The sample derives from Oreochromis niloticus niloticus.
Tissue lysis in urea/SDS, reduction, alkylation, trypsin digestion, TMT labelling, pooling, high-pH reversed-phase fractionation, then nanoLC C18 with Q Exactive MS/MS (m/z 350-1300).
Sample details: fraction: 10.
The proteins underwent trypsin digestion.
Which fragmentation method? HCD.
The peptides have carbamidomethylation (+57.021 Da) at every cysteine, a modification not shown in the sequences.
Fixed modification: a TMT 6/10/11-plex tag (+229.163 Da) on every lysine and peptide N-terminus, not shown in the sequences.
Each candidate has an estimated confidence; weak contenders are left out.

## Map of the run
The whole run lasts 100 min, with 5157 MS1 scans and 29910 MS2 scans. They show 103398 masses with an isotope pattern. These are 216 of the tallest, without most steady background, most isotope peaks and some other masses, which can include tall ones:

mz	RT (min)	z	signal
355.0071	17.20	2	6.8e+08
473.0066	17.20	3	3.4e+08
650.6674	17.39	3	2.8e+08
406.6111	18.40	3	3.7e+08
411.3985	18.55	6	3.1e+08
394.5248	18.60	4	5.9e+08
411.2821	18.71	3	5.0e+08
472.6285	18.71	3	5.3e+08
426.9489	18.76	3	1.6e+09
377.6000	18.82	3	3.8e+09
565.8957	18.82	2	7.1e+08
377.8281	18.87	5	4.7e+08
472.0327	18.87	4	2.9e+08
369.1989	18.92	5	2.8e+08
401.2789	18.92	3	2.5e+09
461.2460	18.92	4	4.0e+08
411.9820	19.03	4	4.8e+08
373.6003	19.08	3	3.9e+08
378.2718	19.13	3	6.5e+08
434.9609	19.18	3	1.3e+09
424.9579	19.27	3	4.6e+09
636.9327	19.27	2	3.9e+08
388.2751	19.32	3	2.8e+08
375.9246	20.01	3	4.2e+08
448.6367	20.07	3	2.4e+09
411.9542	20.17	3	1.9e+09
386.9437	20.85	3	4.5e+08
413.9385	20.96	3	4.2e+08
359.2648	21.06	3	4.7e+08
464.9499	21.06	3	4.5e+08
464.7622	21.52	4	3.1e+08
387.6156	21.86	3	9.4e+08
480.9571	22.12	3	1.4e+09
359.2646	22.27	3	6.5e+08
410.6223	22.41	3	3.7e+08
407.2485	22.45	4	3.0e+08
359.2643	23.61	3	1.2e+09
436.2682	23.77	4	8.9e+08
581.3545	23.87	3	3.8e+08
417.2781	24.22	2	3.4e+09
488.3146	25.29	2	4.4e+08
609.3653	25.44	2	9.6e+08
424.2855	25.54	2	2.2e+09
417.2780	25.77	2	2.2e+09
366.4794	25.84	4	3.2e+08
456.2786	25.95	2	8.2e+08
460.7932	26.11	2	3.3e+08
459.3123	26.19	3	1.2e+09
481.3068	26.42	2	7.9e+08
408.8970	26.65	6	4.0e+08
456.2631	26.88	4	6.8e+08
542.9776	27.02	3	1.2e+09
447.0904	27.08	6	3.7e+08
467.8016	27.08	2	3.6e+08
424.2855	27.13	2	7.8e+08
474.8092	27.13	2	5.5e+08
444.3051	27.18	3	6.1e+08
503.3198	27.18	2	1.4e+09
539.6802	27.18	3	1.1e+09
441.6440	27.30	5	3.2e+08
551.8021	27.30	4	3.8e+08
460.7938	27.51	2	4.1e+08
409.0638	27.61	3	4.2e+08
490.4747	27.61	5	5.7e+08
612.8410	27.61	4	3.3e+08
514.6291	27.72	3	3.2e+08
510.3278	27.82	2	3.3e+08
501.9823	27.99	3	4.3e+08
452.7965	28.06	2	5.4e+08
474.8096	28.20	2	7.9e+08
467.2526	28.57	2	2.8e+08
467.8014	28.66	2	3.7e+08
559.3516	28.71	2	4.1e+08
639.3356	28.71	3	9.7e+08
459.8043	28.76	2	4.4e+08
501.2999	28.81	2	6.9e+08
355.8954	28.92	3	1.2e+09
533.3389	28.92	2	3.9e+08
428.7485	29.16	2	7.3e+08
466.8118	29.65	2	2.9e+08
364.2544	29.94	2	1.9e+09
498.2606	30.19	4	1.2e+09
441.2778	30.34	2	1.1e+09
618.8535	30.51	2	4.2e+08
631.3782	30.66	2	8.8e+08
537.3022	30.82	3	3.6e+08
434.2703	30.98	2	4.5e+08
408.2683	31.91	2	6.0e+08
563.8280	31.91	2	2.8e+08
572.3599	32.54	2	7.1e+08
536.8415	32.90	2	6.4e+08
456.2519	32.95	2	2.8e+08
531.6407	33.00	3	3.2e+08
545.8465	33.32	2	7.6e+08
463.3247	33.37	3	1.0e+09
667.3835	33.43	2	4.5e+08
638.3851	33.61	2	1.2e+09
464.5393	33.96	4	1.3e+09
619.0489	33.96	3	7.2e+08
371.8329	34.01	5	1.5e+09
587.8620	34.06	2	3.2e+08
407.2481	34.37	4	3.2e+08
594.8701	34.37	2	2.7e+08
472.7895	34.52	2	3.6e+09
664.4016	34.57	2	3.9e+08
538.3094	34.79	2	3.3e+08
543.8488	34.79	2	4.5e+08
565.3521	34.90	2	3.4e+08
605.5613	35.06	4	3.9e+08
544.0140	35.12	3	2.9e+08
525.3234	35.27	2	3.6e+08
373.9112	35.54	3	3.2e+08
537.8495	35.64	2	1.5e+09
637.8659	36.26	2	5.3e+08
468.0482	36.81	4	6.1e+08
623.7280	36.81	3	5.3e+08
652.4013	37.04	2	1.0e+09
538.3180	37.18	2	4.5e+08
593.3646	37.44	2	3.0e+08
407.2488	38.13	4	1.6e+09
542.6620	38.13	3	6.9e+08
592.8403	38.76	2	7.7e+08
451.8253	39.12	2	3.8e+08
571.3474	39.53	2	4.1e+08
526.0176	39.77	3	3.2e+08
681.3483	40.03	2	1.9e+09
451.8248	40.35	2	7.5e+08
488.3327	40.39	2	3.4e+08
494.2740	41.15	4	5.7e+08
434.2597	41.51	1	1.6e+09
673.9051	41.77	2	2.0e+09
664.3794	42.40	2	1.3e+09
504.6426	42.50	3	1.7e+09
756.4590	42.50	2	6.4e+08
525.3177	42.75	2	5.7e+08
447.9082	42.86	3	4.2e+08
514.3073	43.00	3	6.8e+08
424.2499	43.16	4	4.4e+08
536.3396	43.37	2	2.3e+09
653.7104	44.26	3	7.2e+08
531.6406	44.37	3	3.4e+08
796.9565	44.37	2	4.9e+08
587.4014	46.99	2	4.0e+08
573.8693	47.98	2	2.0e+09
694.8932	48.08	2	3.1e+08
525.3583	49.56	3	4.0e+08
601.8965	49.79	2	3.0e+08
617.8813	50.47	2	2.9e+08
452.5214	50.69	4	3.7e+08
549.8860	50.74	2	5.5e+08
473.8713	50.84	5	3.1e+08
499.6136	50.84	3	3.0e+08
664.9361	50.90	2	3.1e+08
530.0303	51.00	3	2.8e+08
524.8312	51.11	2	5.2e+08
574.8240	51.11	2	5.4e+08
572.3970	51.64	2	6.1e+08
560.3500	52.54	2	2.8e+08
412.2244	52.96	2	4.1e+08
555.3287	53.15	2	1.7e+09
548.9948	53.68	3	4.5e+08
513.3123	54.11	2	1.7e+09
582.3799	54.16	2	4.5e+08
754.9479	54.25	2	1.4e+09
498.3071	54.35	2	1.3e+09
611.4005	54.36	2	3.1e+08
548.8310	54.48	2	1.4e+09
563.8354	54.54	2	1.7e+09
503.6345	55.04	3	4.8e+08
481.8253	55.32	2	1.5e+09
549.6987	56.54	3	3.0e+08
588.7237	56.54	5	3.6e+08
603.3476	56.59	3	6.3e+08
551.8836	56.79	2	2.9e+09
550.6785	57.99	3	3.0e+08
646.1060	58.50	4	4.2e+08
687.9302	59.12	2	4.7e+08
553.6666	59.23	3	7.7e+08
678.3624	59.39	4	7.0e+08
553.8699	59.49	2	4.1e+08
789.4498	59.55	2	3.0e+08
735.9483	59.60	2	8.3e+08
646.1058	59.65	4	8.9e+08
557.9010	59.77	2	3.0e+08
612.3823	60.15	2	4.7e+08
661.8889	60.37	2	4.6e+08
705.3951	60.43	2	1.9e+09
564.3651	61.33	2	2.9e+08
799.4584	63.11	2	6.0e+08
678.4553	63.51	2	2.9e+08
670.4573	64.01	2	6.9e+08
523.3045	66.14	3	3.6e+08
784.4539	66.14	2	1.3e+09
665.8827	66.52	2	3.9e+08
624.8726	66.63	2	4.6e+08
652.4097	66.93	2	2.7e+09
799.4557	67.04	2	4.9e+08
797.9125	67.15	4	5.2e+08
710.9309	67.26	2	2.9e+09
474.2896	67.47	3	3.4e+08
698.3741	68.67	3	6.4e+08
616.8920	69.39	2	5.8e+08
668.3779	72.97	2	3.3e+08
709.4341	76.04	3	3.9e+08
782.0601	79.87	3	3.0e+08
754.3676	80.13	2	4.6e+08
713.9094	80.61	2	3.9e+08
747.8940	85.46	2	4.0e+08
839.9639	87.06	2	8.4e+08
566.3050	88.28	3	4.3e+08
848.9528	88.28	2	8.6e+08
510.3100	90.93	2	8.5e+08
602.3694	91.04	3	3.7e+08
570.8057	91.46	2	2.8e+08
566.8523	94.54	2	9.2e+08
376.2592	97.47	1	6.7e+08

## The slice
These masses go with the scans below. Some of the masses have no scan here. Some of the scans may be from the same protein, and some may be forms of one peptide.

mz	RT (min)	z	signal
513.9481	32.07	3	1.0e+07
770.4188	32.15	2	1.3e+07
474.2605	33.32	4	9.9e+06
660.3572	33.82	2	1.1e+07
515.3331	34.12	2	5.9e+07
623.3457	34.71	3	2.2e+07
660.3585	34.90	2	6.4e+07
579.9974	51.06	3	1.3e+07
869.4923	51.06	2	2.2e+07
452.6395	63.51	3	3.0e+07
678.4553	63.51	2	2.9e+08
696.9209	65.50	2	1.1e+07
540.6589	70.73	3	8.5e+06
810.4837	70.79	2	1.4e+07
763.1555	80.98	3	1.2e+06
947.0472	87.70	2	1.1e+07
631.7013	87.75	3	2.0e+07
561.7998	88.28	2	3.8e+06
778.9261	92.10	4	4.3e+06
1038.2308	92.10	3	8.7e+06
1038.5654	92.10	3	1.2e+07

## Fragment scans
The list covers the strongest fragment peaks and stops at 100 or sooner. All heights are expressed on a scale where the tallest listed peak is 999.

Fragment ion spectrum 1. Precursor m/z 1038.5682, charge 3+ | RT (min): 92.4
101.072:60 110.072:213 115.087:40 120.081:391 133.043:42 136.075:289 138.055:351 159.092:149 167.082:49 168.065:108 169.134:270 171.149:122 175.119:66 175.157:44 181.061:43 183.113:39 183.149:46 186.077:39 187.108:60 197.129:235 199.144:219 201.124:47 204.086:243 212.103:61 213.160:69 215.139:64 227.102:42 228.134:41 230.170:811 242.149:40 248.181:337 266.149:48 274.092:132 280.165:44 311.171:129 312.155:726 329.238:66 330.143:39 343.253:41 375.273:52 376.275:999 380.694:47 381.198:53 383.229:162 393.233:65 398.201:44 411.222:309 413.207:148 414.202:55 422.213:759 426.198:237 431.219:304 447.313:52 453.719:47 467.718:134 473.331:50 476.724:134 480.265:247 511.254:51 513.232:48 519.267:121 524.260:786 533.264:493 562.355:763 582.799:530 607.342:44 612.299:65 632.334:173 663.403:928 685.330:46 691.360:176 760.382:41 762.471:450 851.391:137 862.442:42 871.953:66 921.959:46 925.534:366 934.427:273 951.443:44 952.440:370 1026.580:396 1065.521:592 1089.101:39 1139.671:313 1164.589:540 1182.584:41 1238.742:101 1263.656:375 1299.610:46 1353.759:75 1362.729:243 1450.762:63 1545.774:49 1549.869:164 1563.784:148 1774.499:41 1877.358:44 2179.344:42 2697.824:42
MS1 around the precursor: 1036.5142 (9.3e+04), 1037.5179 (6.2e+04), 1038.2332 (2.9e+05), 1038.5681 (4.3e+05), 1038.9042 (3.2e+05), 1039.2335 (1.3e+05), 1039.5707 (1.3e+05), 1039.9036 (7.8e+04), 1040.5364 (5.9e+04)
Proposed peptide: YSPNCTIVVVSNPVDVLTYVTWK at M+1
Confidence in the match: 0.99
Assigned peaks: y1 = 376.275; y3 = 663.403; intact tag = 230.170; y2 = 562.355; internal PVD = 312.155; b7 = 1065.521; b8 = 1164.589; y4 = 762.471; y6 = 1026.580; b9 = 1263.656; b6 = 952.440; y5 = 925.534; y7 = 1139.671; internal PVDV = 411.222; Imm-Y = 136.075; b6-H2O = 934.427; internal PV-CO = 169.134; b2 = 480.265; b10 = 1362.729; internal NPVD = 426.198; internal PV = 197.129; internal VV = 199.144; b4 = 691.360; y11 = 1549.869; Imm-W = 159.092; b5 = 851.391; internal NPV = 311.171; internal VV-CO = 171.149; y8 = 1238.742; y9 = 1353.759; internal IV = 213.160; b1 = 393.233; internal TI = 215.139; internal PN = 212.103; internal VS = 187.108; internal VT = 201.124; internal PNCTIV = 685.330; internal VSNP = 398.201; Imm-C(cam) = 133.043; internal VT-H2O = 183.113

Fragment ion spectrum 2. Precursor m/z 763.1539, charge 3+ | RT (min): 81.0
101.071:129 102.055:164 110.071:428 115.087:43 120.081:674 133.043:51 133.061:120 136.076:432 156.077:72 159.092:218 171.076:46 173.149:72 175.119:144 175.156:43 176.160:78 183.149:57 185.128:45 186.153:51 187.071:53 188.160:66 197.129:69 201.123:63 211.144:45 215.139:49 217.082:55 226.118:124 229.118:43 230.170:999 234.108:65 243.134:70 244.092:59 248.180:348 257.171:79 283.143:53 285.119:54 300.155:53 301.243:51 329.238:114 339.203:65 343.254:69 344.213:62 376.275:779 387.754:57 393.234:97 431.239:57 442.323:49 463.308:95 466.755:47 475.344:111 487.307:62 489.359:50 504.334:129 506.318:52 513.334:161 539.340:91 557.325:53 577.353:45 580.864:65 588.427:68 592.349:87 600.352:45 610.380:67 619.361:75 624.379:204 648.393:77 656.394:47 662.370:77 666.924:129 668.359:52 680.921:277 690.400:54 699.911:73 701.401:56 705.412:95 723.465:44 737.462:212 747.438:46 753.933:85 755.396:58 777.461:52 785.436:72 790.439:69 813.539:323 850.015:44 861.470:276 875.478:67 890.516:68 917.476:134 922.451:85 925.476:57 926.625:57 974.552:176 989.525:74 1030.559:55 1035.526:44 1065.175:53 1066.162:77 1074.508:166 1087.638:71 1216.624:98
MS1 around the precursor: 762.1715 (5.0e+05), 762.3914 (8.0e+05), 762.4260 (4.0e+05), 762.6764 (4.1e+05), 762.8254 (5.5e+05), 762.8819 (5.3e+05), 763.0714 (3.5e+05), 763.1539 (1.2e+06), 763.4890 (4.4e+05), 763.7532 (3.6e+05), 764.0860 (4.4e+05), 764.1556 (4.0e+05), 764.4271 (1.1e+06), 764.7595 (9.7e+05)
Proposed peptide: NVNVFKSIIPQIVK at M+1
Confidence in the match: 0.99
Assigned peaks: intact tag = 230.170; y1 = 376.275; Imm-F = 120.081; y5 = 813.539; b8++ = 680.921; b9++ = 737.462; b7++ = 624.379; Imm-Q = 101.071; y2 = 475.344; y3 = 588.427; b6++ = 580.864; internal IPQ = 339.203; b1 = 344.213; y6 = 926.625; b3 = 557.325; b4 = 656.394; b11++ = 850.015

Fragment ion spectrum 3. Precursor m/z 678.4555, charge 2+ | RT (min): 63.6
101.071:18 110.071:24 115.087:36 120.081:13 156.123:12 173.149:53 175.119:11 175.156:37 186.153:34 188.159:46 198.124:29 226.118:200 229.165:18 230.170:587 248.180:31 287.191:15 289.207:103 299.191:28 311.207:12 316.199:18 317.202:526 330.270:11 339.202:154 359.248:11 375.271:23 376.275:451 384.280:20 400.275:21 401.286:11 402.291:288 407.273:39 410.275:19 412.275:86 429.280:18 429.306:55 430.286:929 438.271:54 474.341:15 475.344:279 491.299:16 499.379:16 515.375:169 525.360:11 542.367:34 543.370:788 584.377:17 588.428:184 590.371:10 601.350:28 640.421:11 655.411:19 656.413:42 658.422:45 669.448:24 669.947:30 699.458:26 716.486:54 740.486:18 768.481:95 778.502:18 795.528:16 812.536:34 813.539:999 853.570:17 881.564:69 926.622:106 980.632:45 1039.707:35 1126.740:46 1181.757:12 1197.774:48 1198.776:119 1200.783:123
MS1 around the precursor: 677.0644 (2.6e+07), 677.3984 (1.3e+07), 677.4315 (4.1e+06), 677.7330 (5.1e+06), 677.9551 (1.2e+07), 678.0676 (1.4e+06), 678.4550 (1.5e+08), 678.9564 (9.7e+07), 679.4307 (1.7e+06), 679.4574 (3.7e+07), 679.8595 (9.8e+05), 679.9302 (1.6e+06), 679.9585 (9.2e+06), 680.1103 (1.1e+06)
Proposed peptide: SIIPQIVK
Confidence in the match: 0.99
Assigned peaks: y5 = 813.539; b2 = 430.286; b3 = 543.370; intact tag = 230.170; b1 = 317.202; y1 = 376.275; a2 = 402.291; y2 = 475.344; internal PQ = 226.118; y3 = 588.428; a3 = 515.375; internal IPQ = 339.202; y6 = 926.622; a1 = 289.207; b5 = 768.481; b2-H2O = 412.275; b6 = 881.564; internal PQIV = 438.271; y4 = 716.486; b7 = 980.632; y5++ = 407.273; y7 = 1039.707; p-NH3++ = 669.947; internal PQ-CO = 198.124; y4-NH3 = 699.458; p-H2O++ = 669.448; Imm-Q = 101.071; a5 = 740.486; a6 = 853.570; y1-NH3 = 359.248; b4 = 640.421; b3-H2O = 525.360

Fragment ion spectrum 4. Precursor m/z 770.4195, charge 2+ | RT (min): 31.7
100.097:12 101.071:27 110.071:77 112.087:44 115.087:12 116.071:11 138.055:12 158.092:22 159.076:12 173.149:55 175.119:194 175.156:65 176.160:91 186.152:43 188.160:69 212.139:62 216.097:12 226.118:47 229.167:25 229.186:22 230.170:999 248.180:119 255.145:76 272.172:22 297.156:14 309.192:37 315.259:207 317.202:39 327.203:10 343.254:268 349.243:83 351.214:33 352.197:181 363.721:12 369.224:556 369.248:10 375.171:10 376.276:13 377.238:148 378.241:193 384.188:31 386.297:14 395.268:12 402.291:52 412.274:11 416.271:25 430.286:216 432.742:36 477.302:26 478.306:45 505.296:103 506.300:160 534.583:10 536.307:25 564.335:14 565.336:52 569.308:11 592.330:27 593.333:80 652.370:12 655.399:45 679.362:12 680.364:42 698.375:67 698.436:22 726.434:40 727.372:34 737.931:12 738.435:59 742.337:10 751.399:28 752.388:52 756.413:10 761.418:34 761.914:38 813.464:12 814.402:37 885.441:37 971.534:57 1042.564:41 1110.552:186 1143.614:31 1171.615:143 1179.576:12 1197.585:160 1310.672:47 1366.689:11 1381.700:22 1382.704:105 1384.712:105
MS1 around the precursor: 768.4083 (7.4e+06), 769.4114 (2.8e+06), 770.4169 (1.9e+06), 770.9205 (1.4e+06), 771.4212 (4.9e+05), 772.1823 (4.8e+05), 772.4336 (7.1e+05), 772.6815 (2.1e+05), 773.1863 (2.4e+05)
Proposed peptide: ISPQASSAAEPPR
Confidence in the match: 0.99
Assigned peaks: intact tag = 230.170; y3 = 369.224; b1 = 343.254; b2 = 430.286; a1 = 315.259; y1 = 175.119; y11 = 1110.552; y3-NH3 = 352.197; y12 = 1197.585; b10 = 1171.615; y2-NH3 = 255.145; b8 = 971.534; a2 = 402.291; internal PQ = 226.118; b4 = 655.399; Imm-R-NH3 = 112.087; b9 = 1042.564; b5 = 726.434; p-H2O++ iso1 = 761.914; y9 = 885.441; y8 = 814.402; y7 = 727.372; p-H2O++ = 761.418; y3-H2O = 351.214; a10 = 1143.614; internal SPQA = 384.188; Imm-Q = 101.071; y1-NH3 = 158.092; y2 = 272.172; a5 = 698.436; internal PQA = 297.156; y12-H2O = 1179.576; b6 = 813.464; internal AS = 159.076; y5 = 569.308; b2-H2O = 412.274

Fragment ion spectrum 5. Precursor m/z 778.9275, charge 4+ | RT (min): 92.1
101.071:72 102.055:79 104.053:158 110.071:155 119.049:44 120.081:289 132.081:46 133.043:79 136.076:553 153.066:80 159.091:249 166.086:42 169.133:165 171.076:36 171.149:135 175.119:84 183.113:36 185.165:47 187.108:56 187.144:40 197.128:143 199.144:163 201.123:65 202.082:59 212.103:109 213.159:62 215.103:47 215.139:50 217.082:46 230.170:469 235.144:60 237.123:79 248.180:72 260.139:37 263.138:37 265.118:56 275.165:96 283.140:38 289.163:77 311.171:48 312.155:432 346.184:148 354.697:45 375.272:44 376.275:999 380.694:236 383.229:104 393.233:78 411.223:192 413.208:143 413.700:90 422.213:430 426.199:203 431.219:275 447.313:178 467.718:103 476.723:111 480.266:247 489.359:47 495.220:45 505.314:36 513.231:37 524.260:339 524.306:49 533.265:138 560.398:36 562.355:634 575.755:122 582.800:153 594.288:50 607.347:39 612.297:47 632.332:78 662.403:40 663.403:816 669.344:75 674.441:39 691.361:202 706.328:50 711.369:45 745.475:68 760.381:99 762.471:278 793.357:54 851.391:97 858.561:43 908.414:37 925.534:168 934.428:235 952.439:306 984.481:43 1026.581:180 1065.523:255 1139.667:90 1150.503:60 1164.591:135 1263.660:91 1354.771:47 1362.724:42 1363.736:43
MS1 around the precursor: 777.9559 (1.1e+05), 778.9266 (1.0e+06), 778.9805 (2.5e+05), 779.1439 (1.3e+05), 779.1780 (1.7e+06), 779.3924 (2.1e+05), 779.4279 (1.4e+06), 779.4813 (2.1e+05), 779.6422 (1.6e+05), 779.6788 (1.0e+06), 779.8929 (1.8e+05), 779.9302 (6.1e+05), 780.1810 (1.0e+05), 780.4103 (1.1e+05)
Proposed peptide: YSPNCTIVVVSNPVDVLTYVTWK
Confidence in the match: 0.99
Assigned peaks: y1 = 376.275; y3 = 663.403; y2 = 562.355; Imm-Y = 136.076; intact tag = 230.170; internal PVD = 312.155; b6 = 952.439; y4 = 762.471; b7 = 1065.523; Imm-W = 159.091; b2 = 480.266; b6-H2O = 934.428; internal NPVD = 426.199; b4 = 691.361; internal PVDV = 411.223; y6 = 1026.581; y5 = 925.534; internal PV-CO = 169.133; internal VV = 199.144; internal PV = 197.128; internal VV-CO = 171.149; b8 = 1164.591; internal PN = 212.103; b5 = 851.391; b9 = 1263.660; y7 = 1139.667; Imm-C(cam) = 133.043; internal TY-CO = 237.123; b1 = 393.233; internal VT = 201.123; internal IV = 213.159; internal YV-CO = 235.144; internal SN = 202.082; internal TY = 265.118; internal VS = 187.108; internal TI = 215.139; internal PVDVL = 524.306; internal NPV = 311.171; internal VD = 215.103; internal IV-CO = 185.165; b10 iso1 = 1363.736; b10 = 1362.724; internal TI-CO = 187.144; internal YV = 263.138; internal VT-H2O = 183.113

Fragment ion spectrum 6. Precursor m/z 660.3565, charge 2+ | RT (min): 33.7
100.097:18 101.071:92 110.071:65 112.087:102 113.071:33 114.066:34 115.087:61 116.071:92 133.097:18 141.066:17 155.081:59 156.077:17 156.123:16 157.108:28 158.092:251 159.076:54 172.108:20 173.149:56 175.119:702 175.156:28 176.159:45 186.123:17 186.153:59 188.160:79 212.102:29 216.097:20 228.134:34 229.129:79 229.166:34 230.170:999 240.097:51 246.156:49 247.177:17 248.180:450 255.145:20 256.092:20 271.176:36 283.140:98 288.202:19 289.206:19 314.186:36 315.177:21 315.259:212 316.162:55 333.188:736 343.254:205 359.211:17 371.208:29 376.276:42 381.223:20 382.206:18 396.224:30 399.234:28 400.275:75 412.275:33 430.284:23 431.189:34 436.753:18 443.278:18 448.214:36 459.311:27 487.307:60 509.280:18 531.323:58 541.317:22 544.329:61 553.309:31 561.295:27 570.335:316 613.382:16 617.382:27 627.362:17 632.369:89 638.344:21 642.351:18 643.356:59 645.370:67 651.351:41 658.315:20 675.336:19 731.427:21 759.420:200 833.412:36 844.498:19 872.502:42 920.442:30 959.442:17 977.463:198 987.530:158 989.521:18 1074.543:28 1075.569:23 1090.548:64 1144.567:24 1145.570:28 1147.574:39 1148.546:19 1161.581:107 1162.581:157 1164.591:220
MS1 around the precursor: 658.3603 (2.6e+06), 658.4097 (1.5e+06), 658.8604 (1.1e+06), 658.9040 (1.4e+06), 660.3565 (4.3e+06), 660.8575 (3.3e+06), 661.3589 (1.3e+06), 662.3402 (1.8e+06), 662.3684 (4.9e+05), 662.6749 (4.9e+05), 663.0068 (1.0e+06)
Proposed peptide: LGSGTNLDSAR
Confidence in the match: 0.70
Next best: IGSGTNLDSAR, 0.25
Assigned peaks (top candidate): intact tag = 230.170; y3 = 333.188; y1 = 175.119; y1-NH3 = 158.092; a1 = 315.259; b1 = 343.254; b6 = 759.420; y10 = 977.463; b8 = 987.530; Imm-R-NH3 = 112.087; y2-NH3 = 229.129; b2 = 400.275; b5 = 645.370; b4 = 544.329; b3 = 487.307; y3-NH3 = 316.162; internal GT = 159.076; y2 = 246.156; b7 = 872.502; p-H2O++ = 651.351; y8 = 833.412; y4 = 448.214; internal NL = 228.134; y4-NH3 = 431.189; y9 = 920.442; y1-H2O = 157.108; a3 = 459.311; y5 = 561.295; a5 = 617.382; y3-H2O = 315.177; a6 = 731.427; y6-NH3 = 658.315; internal TN = 216.097; y6 = 675.336; b5-H2O = 627.362; internal GT-H2O = 141.066

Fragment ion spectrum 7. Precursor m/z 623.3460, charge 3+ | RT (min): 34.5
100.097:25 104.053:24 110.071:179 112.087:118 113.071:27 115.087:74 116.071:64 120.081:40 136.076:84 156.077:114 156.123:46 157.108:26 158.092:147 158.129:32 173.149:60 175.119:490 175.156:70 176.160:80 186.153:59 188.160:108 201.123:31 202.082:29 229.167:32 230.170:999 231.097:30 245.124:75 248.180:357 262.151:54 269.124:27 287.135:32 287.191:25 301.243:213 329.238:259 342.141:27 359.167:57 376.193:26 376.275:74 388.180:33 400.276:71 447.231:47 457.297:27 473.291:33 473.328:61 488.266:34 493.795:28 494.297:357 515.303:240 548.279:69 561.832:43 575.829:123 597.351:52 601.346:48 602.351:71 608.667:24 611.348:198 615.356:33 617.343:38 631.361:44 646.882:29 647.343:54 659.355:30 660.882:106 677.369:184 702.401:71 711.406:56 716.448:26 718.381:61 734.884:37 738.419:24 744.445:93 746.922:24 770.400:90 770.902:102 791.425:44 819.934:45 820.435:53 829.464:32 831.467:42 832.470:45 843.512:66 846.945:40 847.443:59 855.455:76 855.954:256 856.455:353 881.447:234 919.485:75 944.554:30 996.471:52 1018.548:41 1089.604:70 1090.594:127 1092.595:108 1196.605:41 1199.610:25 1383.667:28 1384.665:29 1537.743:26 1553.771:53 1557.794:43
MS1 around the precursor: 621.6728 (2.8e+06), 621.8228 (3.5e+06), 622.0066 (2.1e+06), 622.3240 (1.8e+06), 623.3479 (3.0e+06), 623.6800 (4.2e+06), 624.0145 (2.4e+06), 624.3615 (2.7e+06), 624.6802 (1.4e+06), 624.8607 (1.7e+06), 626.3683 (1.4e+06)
Proposed peptide: VADKDYAVTANSR
Confidence in the match: 0.99
Assigned peaks: intact tag = 230.170; y1 = 175.119; b5++ = 494.297; b1 = 329.238; b3 = 515.303; y8 = 881.447; a1 = 301.243; b7++ = 611.348; y10++ = 677.369; y1-NH3 = 158.092; b6++ = 575.829; Imm-R-NH3 = 112.087; b8++ = 660.882; y12++ iso1 = 770.902; y12++ = 770.400; Imm-Y = 136.076; y2-NH3 = 245.124; b2 = 400.276; b9-H2O++ = 702.401; y5 = 548.279; y7 = 718.381; y3-NH3 = 359.167; b9++ = 711.406; y2 = 262.151; y6 = 647.343; y9 = 996.471; y4 = 447.231; p-H2O+++ = 617.343; y11++ = 734.884; internal DK = 473.291; internal TAN = 287.135; internal VT = 201.123; internal ADKD = 659.355; internal NS = 202.082; internal TAN-H2O = 269.124; y1-H2O = 157.108; y3 = 376.193; b10++ = 746.922

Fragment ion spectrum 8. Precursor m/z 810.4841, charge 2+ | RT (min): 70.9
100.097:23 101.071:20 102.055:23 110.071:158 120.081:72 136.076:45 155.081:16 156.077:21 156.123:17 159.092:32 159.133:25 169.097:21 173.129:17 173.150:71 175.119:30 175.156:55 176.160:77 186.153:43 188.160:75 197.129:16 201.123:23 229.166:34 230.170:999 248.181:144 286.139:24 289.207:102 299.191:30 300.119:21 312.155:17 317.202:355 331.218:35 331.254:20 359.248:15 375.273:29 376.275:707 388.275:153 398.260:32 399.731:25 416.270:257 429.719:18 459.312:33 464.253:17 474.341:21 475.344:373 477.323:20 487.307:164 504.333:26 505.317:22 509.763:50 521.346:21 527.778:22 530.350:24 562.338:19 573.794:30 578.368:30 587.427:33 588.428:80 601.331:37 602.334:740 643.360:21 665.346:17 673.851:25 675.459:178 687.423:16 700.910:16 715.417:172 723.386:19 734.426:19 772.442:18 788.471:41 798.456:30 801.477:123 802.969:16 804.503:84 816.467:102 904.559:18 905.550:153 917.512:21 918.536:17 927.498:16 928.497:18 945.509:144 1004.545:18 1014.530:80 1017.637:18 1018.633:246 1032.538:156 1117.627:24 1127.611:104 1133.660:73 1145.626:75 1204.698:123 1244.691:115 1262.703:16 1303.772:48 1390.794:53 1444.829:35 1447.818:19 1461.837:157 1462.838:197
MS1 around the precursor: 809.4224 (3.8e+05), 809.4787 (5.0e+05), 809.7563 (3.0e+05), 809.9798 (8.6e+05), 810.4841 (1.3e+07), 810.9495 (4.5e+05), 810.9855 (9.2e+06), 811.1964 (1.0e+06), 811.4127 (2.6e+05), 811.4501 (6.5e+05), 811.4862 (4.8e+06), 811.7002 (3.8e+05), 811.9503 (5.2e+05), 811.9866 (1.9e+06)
Proposed peptide: SVADLTESIVK
Confidence in the match: 0.99
Assigned peaks: intact tag = 230.170; b4 = 602.334; y1 = 376.275; y2 = 475.344; b1 = 317.202; b2 = 416.270; y7 = 1018.633; y4 = 675.459; b5 = 715.417; b3 = 487.307; b8 = 1032.538; a2 = 388.275; y6 = 905.550; b7 = 945.509; p-H2O++ = 801.477; y9 = 1204.698; b10 = 1244.691; b9-H2O = 1127.611; a1 = 289.207; b6 = 816.467; y5 = 804.503; y3 = 588.428; b8-H2O = 1014.530; b9 = 1145.626; y8 = 1133.660; y10 = 1303.772; a6 = 788.471; a3 = 459.312; b2-H2O = 398.260; b6-H2O = 798.456; a9 = 1117.627; internal VAD = 286.139; internal SI = 201.123; Imm-E = 102.055; a7 = 917.512; a8 = 1004.545; b7-H2O iso1 = 928.497; internal SI-CO = 173.129; a5 = 687.423; b7-H2O = 927.498; y1-NH3 = 359.248

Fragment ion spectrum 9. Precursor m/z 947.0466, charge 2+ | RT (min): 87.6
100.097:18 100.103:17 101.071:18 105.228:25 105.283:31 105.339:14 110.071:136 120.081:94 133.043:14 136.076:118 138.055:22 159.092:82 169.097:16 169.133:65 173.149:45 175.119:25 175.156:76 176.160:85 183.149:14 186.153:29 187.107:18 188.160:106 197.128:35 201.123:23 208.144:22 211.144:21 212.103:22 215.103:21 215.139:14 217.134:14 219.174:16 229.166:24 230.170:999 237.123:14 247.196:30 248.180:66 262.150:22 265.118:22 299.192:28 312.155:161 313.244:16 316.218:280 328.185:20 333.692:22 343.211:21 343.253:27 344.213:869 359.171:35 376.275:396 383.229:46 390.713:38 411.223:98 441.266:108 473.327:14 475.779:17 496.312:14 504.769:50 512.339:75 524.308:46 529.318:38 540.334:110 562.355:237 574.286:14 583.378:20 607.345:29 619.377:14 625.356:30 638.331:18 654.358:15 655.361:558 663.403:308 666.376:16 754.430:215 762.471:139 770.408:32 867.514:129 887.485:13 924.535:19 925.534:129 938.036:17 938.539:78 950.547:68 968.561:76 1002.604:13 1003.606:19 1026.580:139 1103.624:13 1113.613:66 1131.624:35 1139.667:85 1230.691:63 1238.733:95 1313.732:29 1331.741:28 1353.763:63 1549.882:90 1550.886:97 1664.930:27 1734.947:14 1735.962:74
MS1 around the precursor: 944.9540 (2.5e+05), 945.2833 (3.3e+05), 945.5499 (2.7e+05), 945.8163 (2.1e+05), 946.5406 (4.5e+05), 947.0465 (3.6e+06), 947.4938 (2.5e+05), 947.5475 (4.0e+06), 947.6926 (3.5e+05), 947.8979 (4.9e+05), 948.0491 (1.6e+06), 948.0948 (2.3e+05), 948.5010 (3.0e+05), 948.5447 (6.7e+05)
Relative to scan 5, this peptide measures about 1219.60 Da lighter. Shared peaks include that scan's y1, y2, y3, y4, y5, y6 and y7.
Proposed peptide: NPVDVLTYVTWK
Confidence in the match: 0.99
Assigned peaks: intact tag = 230.170; b1 = 344.213; b4 = 655.361; y1 = 376.275; y3 = 663.403; a1 = 316.218; y2 = 562.355; b5 = 754.430; internal PVD = 312.155; y4 = 762.471; y6 = 1026.580; y5 = 925.534; b6 = 867.514; Imm-Y = 136.076; b3 = 540.334; b2 = 441.266; internal PVDV = 411.223; y11 iso1 = 1550.886; y8 = 1238.733; y11 = 1549.882; y7 = 1139.667; Imm-W = 159.092; p-NH3++ = 938.539; b7 = 968.561; a3 = 512.339; b7-H2O = 950.547; b8-H2O = 1113.613; internal PV-CO = 169.133; b9 = 1230.691; y9 = 1353.763; internal PVDVL = 524.308; b8 = 1131.624; internal PV = 197.128; internal PVDVLT = 625.356; b10-H2O = 1313.732; b10 = 1331.741; internal VT = 201.123; internal TY = 265.118; internal VD = 215.103; internal DVL = 328.185; internal VD-CO = 187.107; b4-NH3 = 638.331; p-H2O++ = 938.036; internal LT = 215.139; internal TY-CO = 237.123; a8 = 1103.624

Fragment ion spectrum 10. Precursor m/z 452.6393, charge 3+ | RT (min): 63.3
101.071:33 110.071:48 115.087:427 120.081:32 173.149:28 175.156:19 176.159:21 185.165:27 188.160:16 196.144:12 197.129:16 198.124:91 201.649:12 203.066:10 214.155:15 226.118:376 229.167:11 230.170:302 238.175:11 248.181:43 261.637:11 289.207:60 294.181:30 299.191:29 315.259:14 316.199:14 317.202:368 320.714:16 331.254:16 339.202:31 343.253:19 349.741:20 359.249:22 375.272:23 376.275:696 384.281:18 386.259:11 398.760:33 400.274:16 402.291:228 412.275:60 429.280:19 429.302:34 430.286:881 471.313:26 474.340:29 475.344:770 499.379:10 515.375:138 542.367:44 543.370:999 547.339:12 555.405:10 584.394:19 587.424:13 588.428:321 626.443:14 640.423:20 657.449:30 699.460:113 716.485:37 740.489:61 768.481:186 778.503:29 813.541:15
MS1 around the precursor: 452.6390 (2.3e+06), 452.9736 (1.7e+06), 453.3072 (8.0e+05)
The same neutral mass as scan 3, in a different charge state and at about the same time. The peaks in common include that scan's b3, b4, b5, y1, y2, y3, y4 and y5.
Proposed peptide: SIIPQIVK
Confidence in the match: 0.99
Assigned peaks: b3 = 543.370; b2 = 430.286; y2 = 475.344; y1 = 376.275; internal PQ = 226.118; b1 = 317.202; y3 = 588.428; intact tag = 230.170; a2 = 402.291; b5 = 768.481; a3 = 515.375; y4-NH3 = 699.460; internal PQ-CO = 198.124; a5 = 740.489; b2-H2O = 412.275; a1 = 289.207; y4 = 716.485; y5-NH3++ = 398.760; Imm-Q = 101.071; internal IPQ = 339.202; y1-NH3 = 359.249; b4 = 640.423; y5 = 813.541; y2++ = 238.175

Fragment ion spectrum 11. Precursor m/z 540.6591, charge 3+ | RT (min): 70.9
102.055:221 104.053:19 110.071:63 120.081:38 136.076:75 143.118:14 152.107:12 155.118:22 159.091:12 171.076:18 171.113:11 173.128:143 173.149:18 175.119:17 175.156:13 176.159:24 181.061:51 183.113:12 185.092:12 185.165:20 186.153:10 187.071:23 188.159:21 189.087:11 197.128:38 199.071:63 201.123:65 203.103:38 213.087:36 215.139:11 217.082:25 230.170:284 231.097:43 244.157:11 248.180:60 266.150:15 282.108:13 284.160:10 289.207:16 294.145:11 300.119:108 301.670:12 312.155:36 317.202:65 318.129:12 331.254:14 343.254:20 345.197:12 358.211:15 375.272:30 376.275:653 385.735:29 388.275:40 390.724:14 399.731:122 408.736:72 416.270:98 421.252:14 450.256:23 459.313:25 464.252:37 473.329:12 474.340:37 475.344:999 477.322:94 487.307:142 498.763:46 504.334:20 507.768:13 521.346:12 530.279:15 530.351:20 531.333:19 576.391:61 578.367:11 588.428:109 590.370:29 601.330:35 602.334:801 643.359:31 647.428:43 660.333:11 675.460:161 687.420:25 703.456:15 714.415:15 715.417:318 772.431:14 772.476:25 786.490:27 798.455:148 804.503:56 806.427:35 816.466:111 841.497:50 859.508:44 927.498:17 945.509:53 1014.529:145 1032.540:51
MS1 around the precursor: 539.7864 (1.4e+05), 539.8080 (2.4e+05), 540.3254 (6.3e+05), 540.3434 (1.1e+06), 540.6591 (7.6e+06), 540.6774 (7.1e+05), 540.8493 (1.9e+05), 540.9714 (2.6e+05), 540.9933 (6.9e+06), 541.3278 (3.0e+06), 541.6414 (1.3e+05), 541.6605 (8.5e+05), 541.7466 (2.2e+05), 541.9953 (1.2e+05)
The same neutral mass as scan 8, in a different charge state and at about the same time. Shared peaks include that scan's b6, b7, b8, y1, y2, y3, y4 and y5.
Proposed peptide: SVADLTESIVK
Confidence in the match: 0.99
Assigned peaks: y2 = 475.344; b4 = 602.334; y1 = 376.275; b5 = 715.417; intact tag = 230.170; Imm-E = 102.055; y4 = 675.460; b6-H2O = 798.455; b8-H2O = 1014.529; internal SI-CO = 173.128; b3 = 487.307; b6 = 816.466; y3 = 588.428; internal TES-H2O = 300.119; b2 = 416.270; b1 = 317.202; internal SI = 201.123; internal ES-H2O = 199.071; y5 = 804.503; b7 = 945.509; b8 = 1032.540; internal TE = 231.097; a2 = 388.275; internal TE-CO = 203.103; internal LT-H2O = 197.128; internal TE-H2O = 213.087; y5-H2O = 786.490; a3 = 459.313; internal ES = 217.082; a5 = 687.420; internal AD = 187.071; b7-H2O = 927.498; a1 = 289.207; internal VA-CO = 143.118; internal TES = 318.129; internal SI-H2O = 183.113; internal VA = 171.113; internal ES-CO = 189.087; internal LT = 215.139

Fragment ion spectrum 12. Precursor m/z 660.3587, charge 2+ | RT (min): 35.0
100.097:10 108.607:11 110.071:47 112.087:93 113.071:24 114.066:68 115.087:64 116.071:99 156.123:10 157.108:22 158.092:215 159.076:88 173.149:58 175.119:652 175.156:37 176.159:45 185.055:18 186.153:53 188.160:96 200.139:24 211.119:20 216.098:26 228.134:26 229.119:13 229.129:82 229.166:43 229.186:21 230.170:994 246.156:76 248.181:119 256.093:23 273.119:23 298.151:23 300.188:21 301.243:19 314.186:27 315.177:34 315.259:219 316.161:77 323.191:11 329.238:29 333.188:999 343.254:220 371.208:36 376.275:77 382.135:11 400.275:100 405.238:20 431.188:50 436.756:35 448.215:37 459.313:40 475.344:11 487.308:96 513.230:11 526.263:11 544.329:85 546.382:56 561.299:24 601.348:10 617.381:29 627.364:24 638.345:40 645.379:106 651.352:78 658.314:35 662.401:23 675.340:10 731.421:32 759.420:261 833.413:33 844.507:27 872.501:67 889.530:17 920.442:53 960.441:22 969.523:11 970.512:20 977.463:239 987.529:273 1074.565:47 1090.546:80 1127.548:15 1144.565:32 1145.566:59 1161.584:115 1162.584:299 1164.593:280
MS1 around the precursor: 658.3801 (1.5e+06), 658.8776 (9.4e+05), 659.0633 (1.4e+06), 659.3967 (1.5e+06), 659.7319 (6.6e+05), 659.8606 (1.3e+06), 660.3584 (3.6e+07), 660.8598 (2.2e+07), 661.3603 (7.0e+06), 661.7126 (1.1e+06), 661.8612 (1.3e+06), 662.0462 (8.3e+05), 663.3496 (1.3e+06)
Proposed peptide: LGSGTNLDSAR
Confidence in the match: 0.70
Next best: IGSGTNLDSAR, 0.25
Assigned peaks (top candidate): y3 = 333.188; intact tag = 230.170; y1 = 175.119; b8 = 987.529; b6 = 759.420; y10 = 977.463; b1 = 343.254; a1 = 315.259; y1-NH3 = 158.092; b5 = 645.379; b2 = 400.275; b3 = 487.308; Imm-R-NH3 = 112.087; internal GT = 159.076; b4 = 544.329; y2-NH3 = 229.129; p-H2O++ = 651.352; y3-NH3 = 316.161; y2 = 246.156; b7 = 872.501; y9 = 920.442; y4-NH3 = 431.188; b9 = 1074.565; a3 = 459.313; y4 = 448.215; y6-NH3 = 658.314; y3-H2O = 315.177; y8 = 833.413; a6 = 731.421; a5 = 617.381; a7 = 844.507; internal NL = 228.134; internal TN = 216.098; b5-H2O = 627.364; internal NL-CO = 200.139; y5 = 561.299; internal GTN = 273.119; y10-NH3 = 960.441; y1-H2O = 157.108; b8-NH3 = 970.512; internal LD = 229.119; b8-H2O = 969.523; y6 = 675.340

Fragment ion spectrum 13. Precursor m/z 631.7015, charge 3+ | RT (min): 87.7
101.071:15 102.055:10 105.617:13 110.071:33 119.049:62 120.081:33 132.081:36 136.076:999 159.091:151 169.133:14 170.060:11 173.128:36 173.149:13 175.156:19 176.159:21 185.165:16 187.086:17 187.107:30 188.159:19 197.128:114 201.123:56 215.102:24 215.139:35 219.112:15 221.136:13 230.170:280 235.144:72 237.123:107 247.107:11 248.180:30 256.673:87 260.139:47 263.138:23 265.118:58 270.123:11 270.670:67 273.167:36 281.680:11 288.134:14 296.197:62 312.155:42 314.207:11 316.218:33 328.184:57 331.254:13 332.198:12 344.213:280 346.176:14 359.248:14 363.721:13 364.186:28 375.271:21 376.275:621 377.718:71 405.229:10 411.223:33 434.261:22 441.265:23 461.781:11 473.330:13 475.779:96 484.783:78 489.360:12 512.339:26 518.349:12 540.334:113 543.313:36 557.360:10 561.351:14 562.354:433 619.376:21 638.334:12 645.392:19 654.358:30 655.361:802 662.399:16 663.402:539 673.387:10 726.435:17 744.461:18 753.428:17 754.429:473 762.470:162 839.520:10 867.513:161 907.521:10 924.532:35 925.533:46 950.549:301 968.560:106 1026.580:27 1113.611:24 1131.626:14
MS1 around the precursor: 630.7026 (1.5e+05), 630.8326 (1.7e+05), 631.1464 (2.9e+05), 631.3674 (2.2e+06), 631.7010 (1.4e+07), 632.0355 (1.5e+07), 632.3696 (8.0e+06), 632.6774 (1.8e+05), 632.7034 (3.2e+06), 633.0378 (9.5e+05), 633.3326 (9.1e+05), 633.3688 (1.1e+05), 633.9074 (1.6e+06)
The same neutral mass as scan 9, in a different charge state and at about the same time. The peaks in common include that scan's b7, b8, y1, y2, y3, y4, y5 and y6.
Proposed peptide: NPVDVLTYVTWK
Confidence in the match: 0.99
Assigned peaks: Imm-Y = 136.076; b4 = 655.361; y1 = 376.275; y3 = 663.402; b5 = 754.429; y2 = 562.354; b7-H2O = 950.549; b1 = 344.213; intact tag = 230.170; y4 = 762.470; b6 = 867.513; Imm-W = 159.091; internal PV = 197.128; b3 = 540.334; internal TY-CO = 237.123; b7 = 968.560; internal YV-CO = 235.144; internal VLT-H2O = 296.197; internal TY = 265.118; internal DVL = 328.184; internal VT = 201.123; internal TW-CO = 260.139; y5 = 925.533; internal PVD = 312.155; y2-NH3++ = 273.167; internal VT-CO = 173.128; internal LT = 215.139; a1 = 316.218; internal PVDV = 411.223; internal VD-CO = 187.107; internal TYV = 364.186; y6 = 1026.580; a3 = 512.339; b8-H2O = 1113.611; internal VD = 215.102; internal YV = 263.138; b2 = 441.265; y3-H2O = 645.392; y4-H2O = 744.461; a5 = 726.435; internal TW = 288.134; b8 = 1131.626; internal TYV-H2O = 346.176; y1-NH3 = 359.248; internal PV-CO = 169.133; b4-NH3 = 638.334; internal TW-H2O = 270.123; y2++ = 281.680; internal VLT = 314.207; internal TY-H2O = 247.107; a6 = 839.520; y5-H2O = 907.521

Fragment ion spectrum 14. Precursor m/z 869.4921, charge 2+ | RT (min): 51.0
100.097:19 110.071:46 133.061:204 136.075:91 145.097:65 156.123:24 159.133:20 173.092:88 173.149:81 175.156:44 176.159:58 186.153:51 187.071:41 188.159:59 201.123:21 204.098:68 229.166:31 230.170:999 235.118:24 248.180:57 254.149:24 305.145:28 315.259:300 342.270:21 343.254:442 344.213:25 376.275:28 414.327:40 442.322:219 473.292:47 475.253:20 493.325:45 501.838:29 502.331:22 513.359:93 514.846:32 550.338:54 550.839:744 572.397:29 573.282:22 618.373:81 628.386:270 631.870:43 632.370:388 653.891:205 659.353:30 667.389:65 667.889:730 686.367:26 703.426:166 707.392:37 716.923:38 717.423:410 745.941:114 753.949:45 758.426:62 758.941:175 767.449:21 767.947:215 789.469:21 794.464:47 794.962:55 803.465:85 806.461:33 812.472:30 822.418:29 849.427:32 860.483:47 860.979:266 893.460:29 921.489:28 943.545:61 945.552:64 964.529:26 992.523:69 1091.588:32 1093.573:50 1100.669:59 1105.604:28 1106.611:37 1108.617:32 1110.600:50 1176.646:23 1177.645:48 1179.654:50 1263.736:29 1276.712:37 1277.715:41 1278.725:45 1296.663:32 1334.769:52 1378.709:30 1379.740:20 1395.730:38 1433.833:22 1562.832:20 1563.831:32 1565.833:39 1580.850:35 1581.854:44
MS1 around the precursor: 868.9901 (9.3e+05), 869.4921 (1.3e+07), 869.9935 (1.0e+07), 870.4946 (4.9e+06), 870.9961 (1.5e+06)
Proposed peptide: IVADKDYAVTAN
Confidence in the match: 0.99
Assigned peaks: intact tag = 230.170; b6++ = 550.839; b8++ = 667.889; b1 = 343.254; b9++ = 717.423; b7++ = 632.370; a1 = 315.259; b4 = 628.386; p-NH3++ = 860.979; b2 = 442.322; b10++ = 767.947; y1 = 133.061; b10-H2O++ = 758.941; b3 = 513.359; Imm-Y = 136.075; internal TA = 173.092; b11++ = 803.465; y2 = 204.098; internal TA-CO = 145.097; b6 = 1100.669; b11-H2O++ iso1 = 794.962; b8 = 1334.769; y8 = 1110.600; y8-NH3 = 1093.573; p-H2O++ = 860.483; internal DK = 473.292; b11-H2O++ = 794.464; y2-NH3 = 187.071; a2 = 414.327; y11 = 1395.730; internal KDYA = 707.392; y10 = 1296.663; internal ADKD = 659.353; y11-NH3 = 1378.709; b7 = 1263.736; y3 = 305.145; b9 = 1433.833; internal VT = 201.123; y5 = 475.253

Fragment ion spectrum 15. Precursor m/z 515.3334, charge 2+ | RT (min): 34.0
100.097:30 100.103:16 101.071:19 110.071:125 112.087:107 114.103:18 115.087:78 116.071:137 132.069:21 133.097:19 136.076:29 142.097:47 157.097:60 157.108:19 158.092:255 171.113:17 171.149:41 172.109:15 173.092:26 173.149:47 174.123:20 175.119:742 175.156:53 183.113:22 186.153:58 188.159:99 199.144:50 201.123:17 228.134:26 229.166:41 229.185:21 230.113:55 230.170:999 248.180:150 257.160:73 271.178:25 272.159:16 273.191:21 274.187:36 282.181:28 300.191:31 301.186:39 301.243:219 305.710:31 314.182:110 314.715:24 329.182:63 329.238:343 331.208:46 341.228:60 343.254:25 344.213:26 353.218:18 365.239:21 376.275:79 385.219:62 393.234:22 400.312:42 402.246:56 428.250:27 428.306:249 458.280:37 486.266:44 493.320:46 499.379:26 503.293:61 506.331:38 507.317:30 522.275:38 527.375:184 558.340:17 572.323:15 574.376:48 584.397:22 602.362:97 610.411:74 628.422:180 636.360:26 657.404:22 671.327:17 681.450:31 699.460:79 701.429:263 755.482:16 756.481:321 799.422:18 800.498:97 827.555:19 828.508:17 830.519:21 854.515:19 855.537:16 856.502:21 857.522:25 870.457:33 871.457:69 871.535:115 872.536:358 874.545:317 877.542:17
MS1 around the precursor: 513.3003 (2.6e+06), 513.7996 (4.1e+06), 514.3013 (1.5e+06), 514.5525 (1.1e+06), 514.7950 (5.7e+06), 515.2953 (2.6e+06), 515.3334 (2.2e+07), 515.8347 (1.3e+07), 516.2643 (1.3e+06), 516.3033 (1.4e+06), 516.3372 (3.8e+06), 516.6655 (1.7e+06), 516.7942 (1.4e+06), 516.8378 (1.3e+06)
Proposed peptide: VVVTAGVR
Confidence in the match: 0.99
Assigned peaks: intact tag = 230.170; y1 = 175.119; b1 = 329.238; b6 = 756.481; y7 = 701.429; y1-NH3 = 158.092; b2 = 428.306; a1 = 301.243; b3 = 527.375; b4 = 628.422; y3-NH3 = 314.182; Imm-R-NH3 = 112.087; y6 = 602.362; b5 = 699.460; b4-H2O = 610.411; y2-NH3 = 257.160; internal VTAG = 329.182; y4-NH3 = 385.219; y5 = 503.293; internal GV = 157.097; y4 = 402.246; internal TAG = 230.113; internal VV = 199.144; y3 = 331.208; y5-NH3 = 486.266; a2 = 400.312; internal VV-CO = 171.149; p-H2O++ = 506.331; y2 = 274.187; internal VVT = 300.191; b5-H2O = 681.450; internal VVT-H2O = 282.181; internal AGV = 228.134; internal TA = 173.092; a3 = 499.379; internal VT-H2O = 183.113; y1-H2O = 157.108; internal VT = 201.123; internal VTA = 272.159

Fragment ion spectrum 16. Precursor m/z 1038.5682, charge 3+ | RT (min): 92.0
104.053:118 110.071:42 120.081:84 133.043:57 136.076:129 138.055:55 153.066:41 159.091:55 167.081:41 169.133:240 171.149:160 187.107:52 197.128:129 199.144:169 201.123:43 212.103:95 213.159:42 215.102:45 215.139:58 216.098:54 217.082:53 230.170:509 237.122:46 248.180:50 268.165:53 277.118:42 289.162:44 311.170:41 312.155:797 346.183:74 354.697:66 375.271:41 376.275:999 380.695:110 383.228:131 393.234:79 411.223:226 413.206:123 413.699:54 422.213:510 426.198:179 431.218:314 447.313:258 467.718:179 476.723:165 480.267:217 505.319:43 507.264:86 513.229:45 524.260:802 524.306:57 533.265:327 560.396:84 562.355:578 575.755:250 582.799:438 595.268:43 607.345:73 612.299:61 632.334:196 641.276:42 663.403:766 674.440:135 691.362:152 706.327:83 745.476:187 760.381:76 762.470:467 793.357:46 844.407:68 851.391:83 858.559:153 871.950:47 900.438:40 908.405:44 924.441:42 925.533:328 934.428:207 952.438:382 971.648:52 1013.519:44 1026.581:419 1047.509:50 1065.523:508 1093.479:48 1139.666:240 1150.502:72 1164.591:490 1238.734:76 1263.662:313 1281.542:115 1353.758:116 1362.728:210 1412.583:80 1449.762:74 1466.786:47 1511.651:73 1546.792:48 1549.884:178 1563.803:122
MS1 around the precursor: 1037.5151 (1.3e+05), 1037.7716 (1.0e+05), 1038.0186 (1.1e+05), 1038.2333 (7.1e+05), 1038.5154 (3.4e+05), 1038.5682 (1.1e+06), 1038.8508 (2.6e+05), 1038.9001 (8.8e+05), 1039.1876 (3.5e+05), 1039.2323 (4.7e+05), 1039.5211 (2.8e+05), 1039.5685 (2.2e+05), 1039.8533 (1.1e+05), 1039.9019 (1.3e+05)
Proposed peptide: YSPNCTIVVVSNPVDVLTYVTWK at M+1
Confidence in the match: 0.99
Assigned peaks: y1 = 376.275; internal PVD = 312.155; y3 = 663.403; y2 = 562.355; intact tag = 230.170; b7 = 1065.523; b8 = 1164.591; y4 = 762.470; y6 = 1026.581; b6 = 952.438; y5 = 925.533; b9 = 1263.662; y7 = 1139.666; internal PV-CO = 169.133; internal PVDV = 411.223; b2 = 480.267; b10 = 1362.728; b6-H2O = 934.428; internal NPVD = 426.198; y11 = 1549.884; internal VV = 199.144; internal VV-CO = 171.149; b4 = 691.362; Imm-Y = 136.076; internal PV = 197.128; b12 = 1563.803; y9 = 1353.758; internal PN = 212.103; b5 = 851.391; b1 = 393.234; y8 = 1238.734; b11 = 1449.762; internal TI = 215.139; internal PVDVL = 524.306; Imm-C(cam) = 133.043; Imm-W = 159.091; internal VS = 187.107; b7-H2O = 1047.509; internal VD = 215.102; internal VT = 201.123; a6 = 924.441; internal IV = 213.159; internal NPV = 311.170

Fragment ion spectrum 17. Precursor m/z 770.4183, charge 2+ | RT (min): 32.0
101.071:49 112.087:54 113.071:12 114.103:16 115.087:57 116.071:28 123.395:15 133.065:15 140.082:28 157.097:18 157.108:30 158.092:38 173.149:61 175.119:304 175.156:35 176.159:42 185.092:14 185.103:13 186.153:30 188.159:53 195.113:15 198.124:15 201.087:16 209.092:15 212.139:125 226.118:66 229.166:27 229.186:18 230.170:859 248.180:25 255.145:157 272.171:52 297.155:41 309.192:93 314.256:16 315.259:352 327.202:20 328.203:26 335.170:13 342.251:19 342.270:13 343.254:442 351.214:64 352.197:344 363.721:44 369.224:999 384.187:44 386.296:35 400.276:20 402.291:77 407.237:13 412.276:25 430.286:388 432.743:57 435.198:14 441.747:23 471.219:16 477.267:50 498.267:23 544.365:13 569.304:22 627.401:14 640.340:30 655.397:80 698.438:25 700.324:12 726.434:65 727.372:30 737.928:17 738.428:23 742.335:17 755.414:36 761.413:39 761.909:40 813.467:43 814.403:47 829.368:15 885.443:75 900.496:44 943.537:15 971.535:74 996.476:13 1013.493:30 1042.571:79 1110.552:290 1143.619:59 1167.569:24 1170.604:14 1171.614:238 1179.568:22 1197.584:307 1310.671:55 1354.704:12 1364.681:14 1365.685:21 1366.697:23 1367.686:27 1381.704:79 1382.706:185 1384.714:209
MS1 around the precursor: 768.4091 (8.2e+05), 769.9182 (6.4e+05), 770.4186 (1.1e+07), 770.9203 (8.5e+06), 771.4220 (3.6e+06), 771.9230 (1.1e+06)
Same precursor as scan 4 and at about the same time. Recurring here: that scan's y2, y3, y5, y7, y8, y9, y11 and y12.
Proposed peptide: ISPQASSAAEPPR
Confidence in the match: 0.99
Assigned peaks: y3 = 369.224; intact tag = 230.170; b1 = 343.254; b2 = 430.286; a1 = 315.259; y3-NH3 = 352.197; y12 = 1197.584; y1 = 175.119; y11 = 1110.552; b10 = 1171.614; y2-NH3 = 255.145; b4 = 655.397; b9 = 1042.571; a2 = 402.291; y9 = 885.443; b8 = 971.535; internal PQ = 226.118; b5 = 726.434; y3-H2O = 351.214; a10 = 1143.619; Imm-R-NH3 = 112.087; y2 = 272.171; Imm-Q = 101.071; y8 = 814.403; internal SPQA = 384.187; b7 = 900.496; b6 = 813.467; internal PQA = 297.155; p-NH3++ = 761.909; p-H2O++ = 761.413; y1-NH3 = 158.092; y1-H2O = 157.108; y7 = 727.372; y6 = 640.340; y10 = 1013.493; b2-H2O = 412.276; a5 = 698.438; y4 = 498.267; y5 = 569.304; y12-H2O = 1179.568; internal SP-CO = 157.097; internal PQASS = 471.219; internal AE = 201.087; a8 = 943.537; internal PP = 195.113; internal PQ-CO = 198.124; a4 = 627.401; internal SP = 185.092; y10-NH3 = 996.476

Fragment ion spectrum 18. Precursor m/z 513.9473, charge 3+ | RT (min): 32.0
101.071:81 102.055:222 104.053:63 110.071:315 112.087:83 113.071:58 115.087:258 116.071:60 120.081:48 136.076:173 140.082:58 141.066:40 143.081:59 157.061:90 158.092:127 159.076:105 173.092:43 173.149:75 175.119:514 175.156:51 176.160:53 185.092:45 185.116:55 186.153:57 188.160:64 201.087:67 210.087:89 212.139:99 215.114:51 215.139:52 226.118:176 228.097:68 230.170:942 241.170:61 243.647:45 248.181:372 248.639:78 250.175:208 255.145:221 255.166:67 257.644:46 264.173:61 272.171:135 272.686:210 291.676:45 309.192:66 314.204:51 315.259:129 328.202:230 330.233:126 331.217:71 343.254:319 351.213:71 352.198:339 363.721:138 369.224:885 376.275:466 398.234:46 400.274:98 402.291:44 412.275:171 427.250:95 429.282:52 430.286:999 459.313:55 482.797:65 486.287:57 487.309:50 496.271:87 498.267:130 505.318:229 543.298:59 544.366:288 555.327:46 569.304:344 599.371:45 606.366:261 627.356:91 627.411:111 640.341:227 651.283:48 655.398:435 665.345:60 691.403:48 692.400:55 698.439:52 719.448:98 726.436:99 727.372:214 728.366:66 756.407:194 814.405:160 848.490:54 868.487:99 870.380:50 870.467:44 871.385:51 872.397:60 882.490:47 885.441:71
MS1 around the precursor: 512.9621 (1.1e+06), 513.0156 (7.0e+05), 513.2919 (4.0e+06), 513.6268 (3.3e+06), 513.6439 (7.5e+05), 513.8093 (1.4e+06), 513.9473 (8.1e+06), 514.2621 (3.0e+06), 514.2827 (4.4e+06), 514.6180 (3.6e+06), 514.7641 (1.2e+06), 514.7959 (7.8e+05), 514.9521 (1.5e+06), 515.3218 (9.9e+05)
Same neutral mass as scan 17, at another charge and at about the same time. Recurring here: scan 17's y2, y3, y4, y5, y6, y7, y8 and y9.
Proposed peptide: ISPQASSAAEPPR
Confidence in the match: 0.99
Assigned peaks: b2 = 430.286; intact tag = 230.170; y3 = 369.224; y1 = 175.119; b4 = 655.398; y5 = 569.304; y3-NH3 = 352.198; b1 = 343.254; y6 = 640.341; Imm-E = 102.055; y2-NH3 = 255.145; y7 = 727.372; b2-H2O = 412.275; y8 = 814.405; y2 = 272.171; y4 = 498.267; a1 = 315.259; y1-NH3 = 158.092; b5 = 726.436; Imm-R-NH3 = 112.087; Imm-Q = 101.071; y3-H2O = 351.213; y9 = 885.441; y3++ = 185.116; a5 = 698.439; b7-H2O = 882.490; a2 = 402.291

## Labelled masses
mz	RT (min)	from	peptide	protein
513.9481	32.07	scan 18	ISPQASSAAEPPR	LDHB
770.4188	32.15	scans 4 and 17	ISPQASSAAEPPR	LDHB
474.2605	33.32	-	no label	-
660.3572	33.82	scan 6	LGSGTNLDSAR (I or L uncertain)	LDHB
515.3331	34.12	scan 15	VVVTAGVR	LDHB
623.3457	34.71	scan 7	VADKDYAVTANSR	LDHB
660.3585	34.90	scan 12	LGSGTNLDSAR (I or L uncertain)	LDHB
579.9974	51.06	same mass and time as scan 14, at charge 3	IVADKDYAVTAN	LDHB
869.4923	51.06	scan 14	IVADKDYAVTAN	LDHB
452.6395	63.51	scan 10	SIIPQIVK	LDHB
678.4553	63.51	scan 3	SIIPQIVK	LDHB
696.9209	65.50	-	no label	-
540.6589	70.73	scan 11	SVADLTESIVK	LDHB
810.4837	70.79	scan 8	SVADLTESIVK	LDHB
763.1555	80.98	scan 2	NVNVFKSIIPQIVK at M+1	LDHB
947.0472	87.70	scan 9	NPVDVLTYVTWK	LDHB
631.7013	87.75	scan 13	NPVDVLTYVTWK	LDHB
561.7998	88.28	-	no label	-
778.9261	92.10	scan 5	YSPNCTIVVVSNPVDVLTYVTWK	LDHB
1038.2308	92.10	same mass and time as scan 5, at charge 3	YSPNCTIVVVSNPVDVLTYVTWK	LDHB
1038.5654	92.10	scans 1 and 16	YSPNCTIVVVSNPVDVLTYVTWK at M+1	LDHB

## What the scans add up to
- Scans 1, 2, 3, 4, 5, 6, 7, 8, 9, 10, 11, 12, 13, 14, 15, 16, 17 and 18: 10 peptides of L-lactate dehydrogenase (LDHB, I3JPS3). These scans cover residues 27-39, 96-109, 111-118, 132-168, 178-188 and 274-284 of its 352 residues.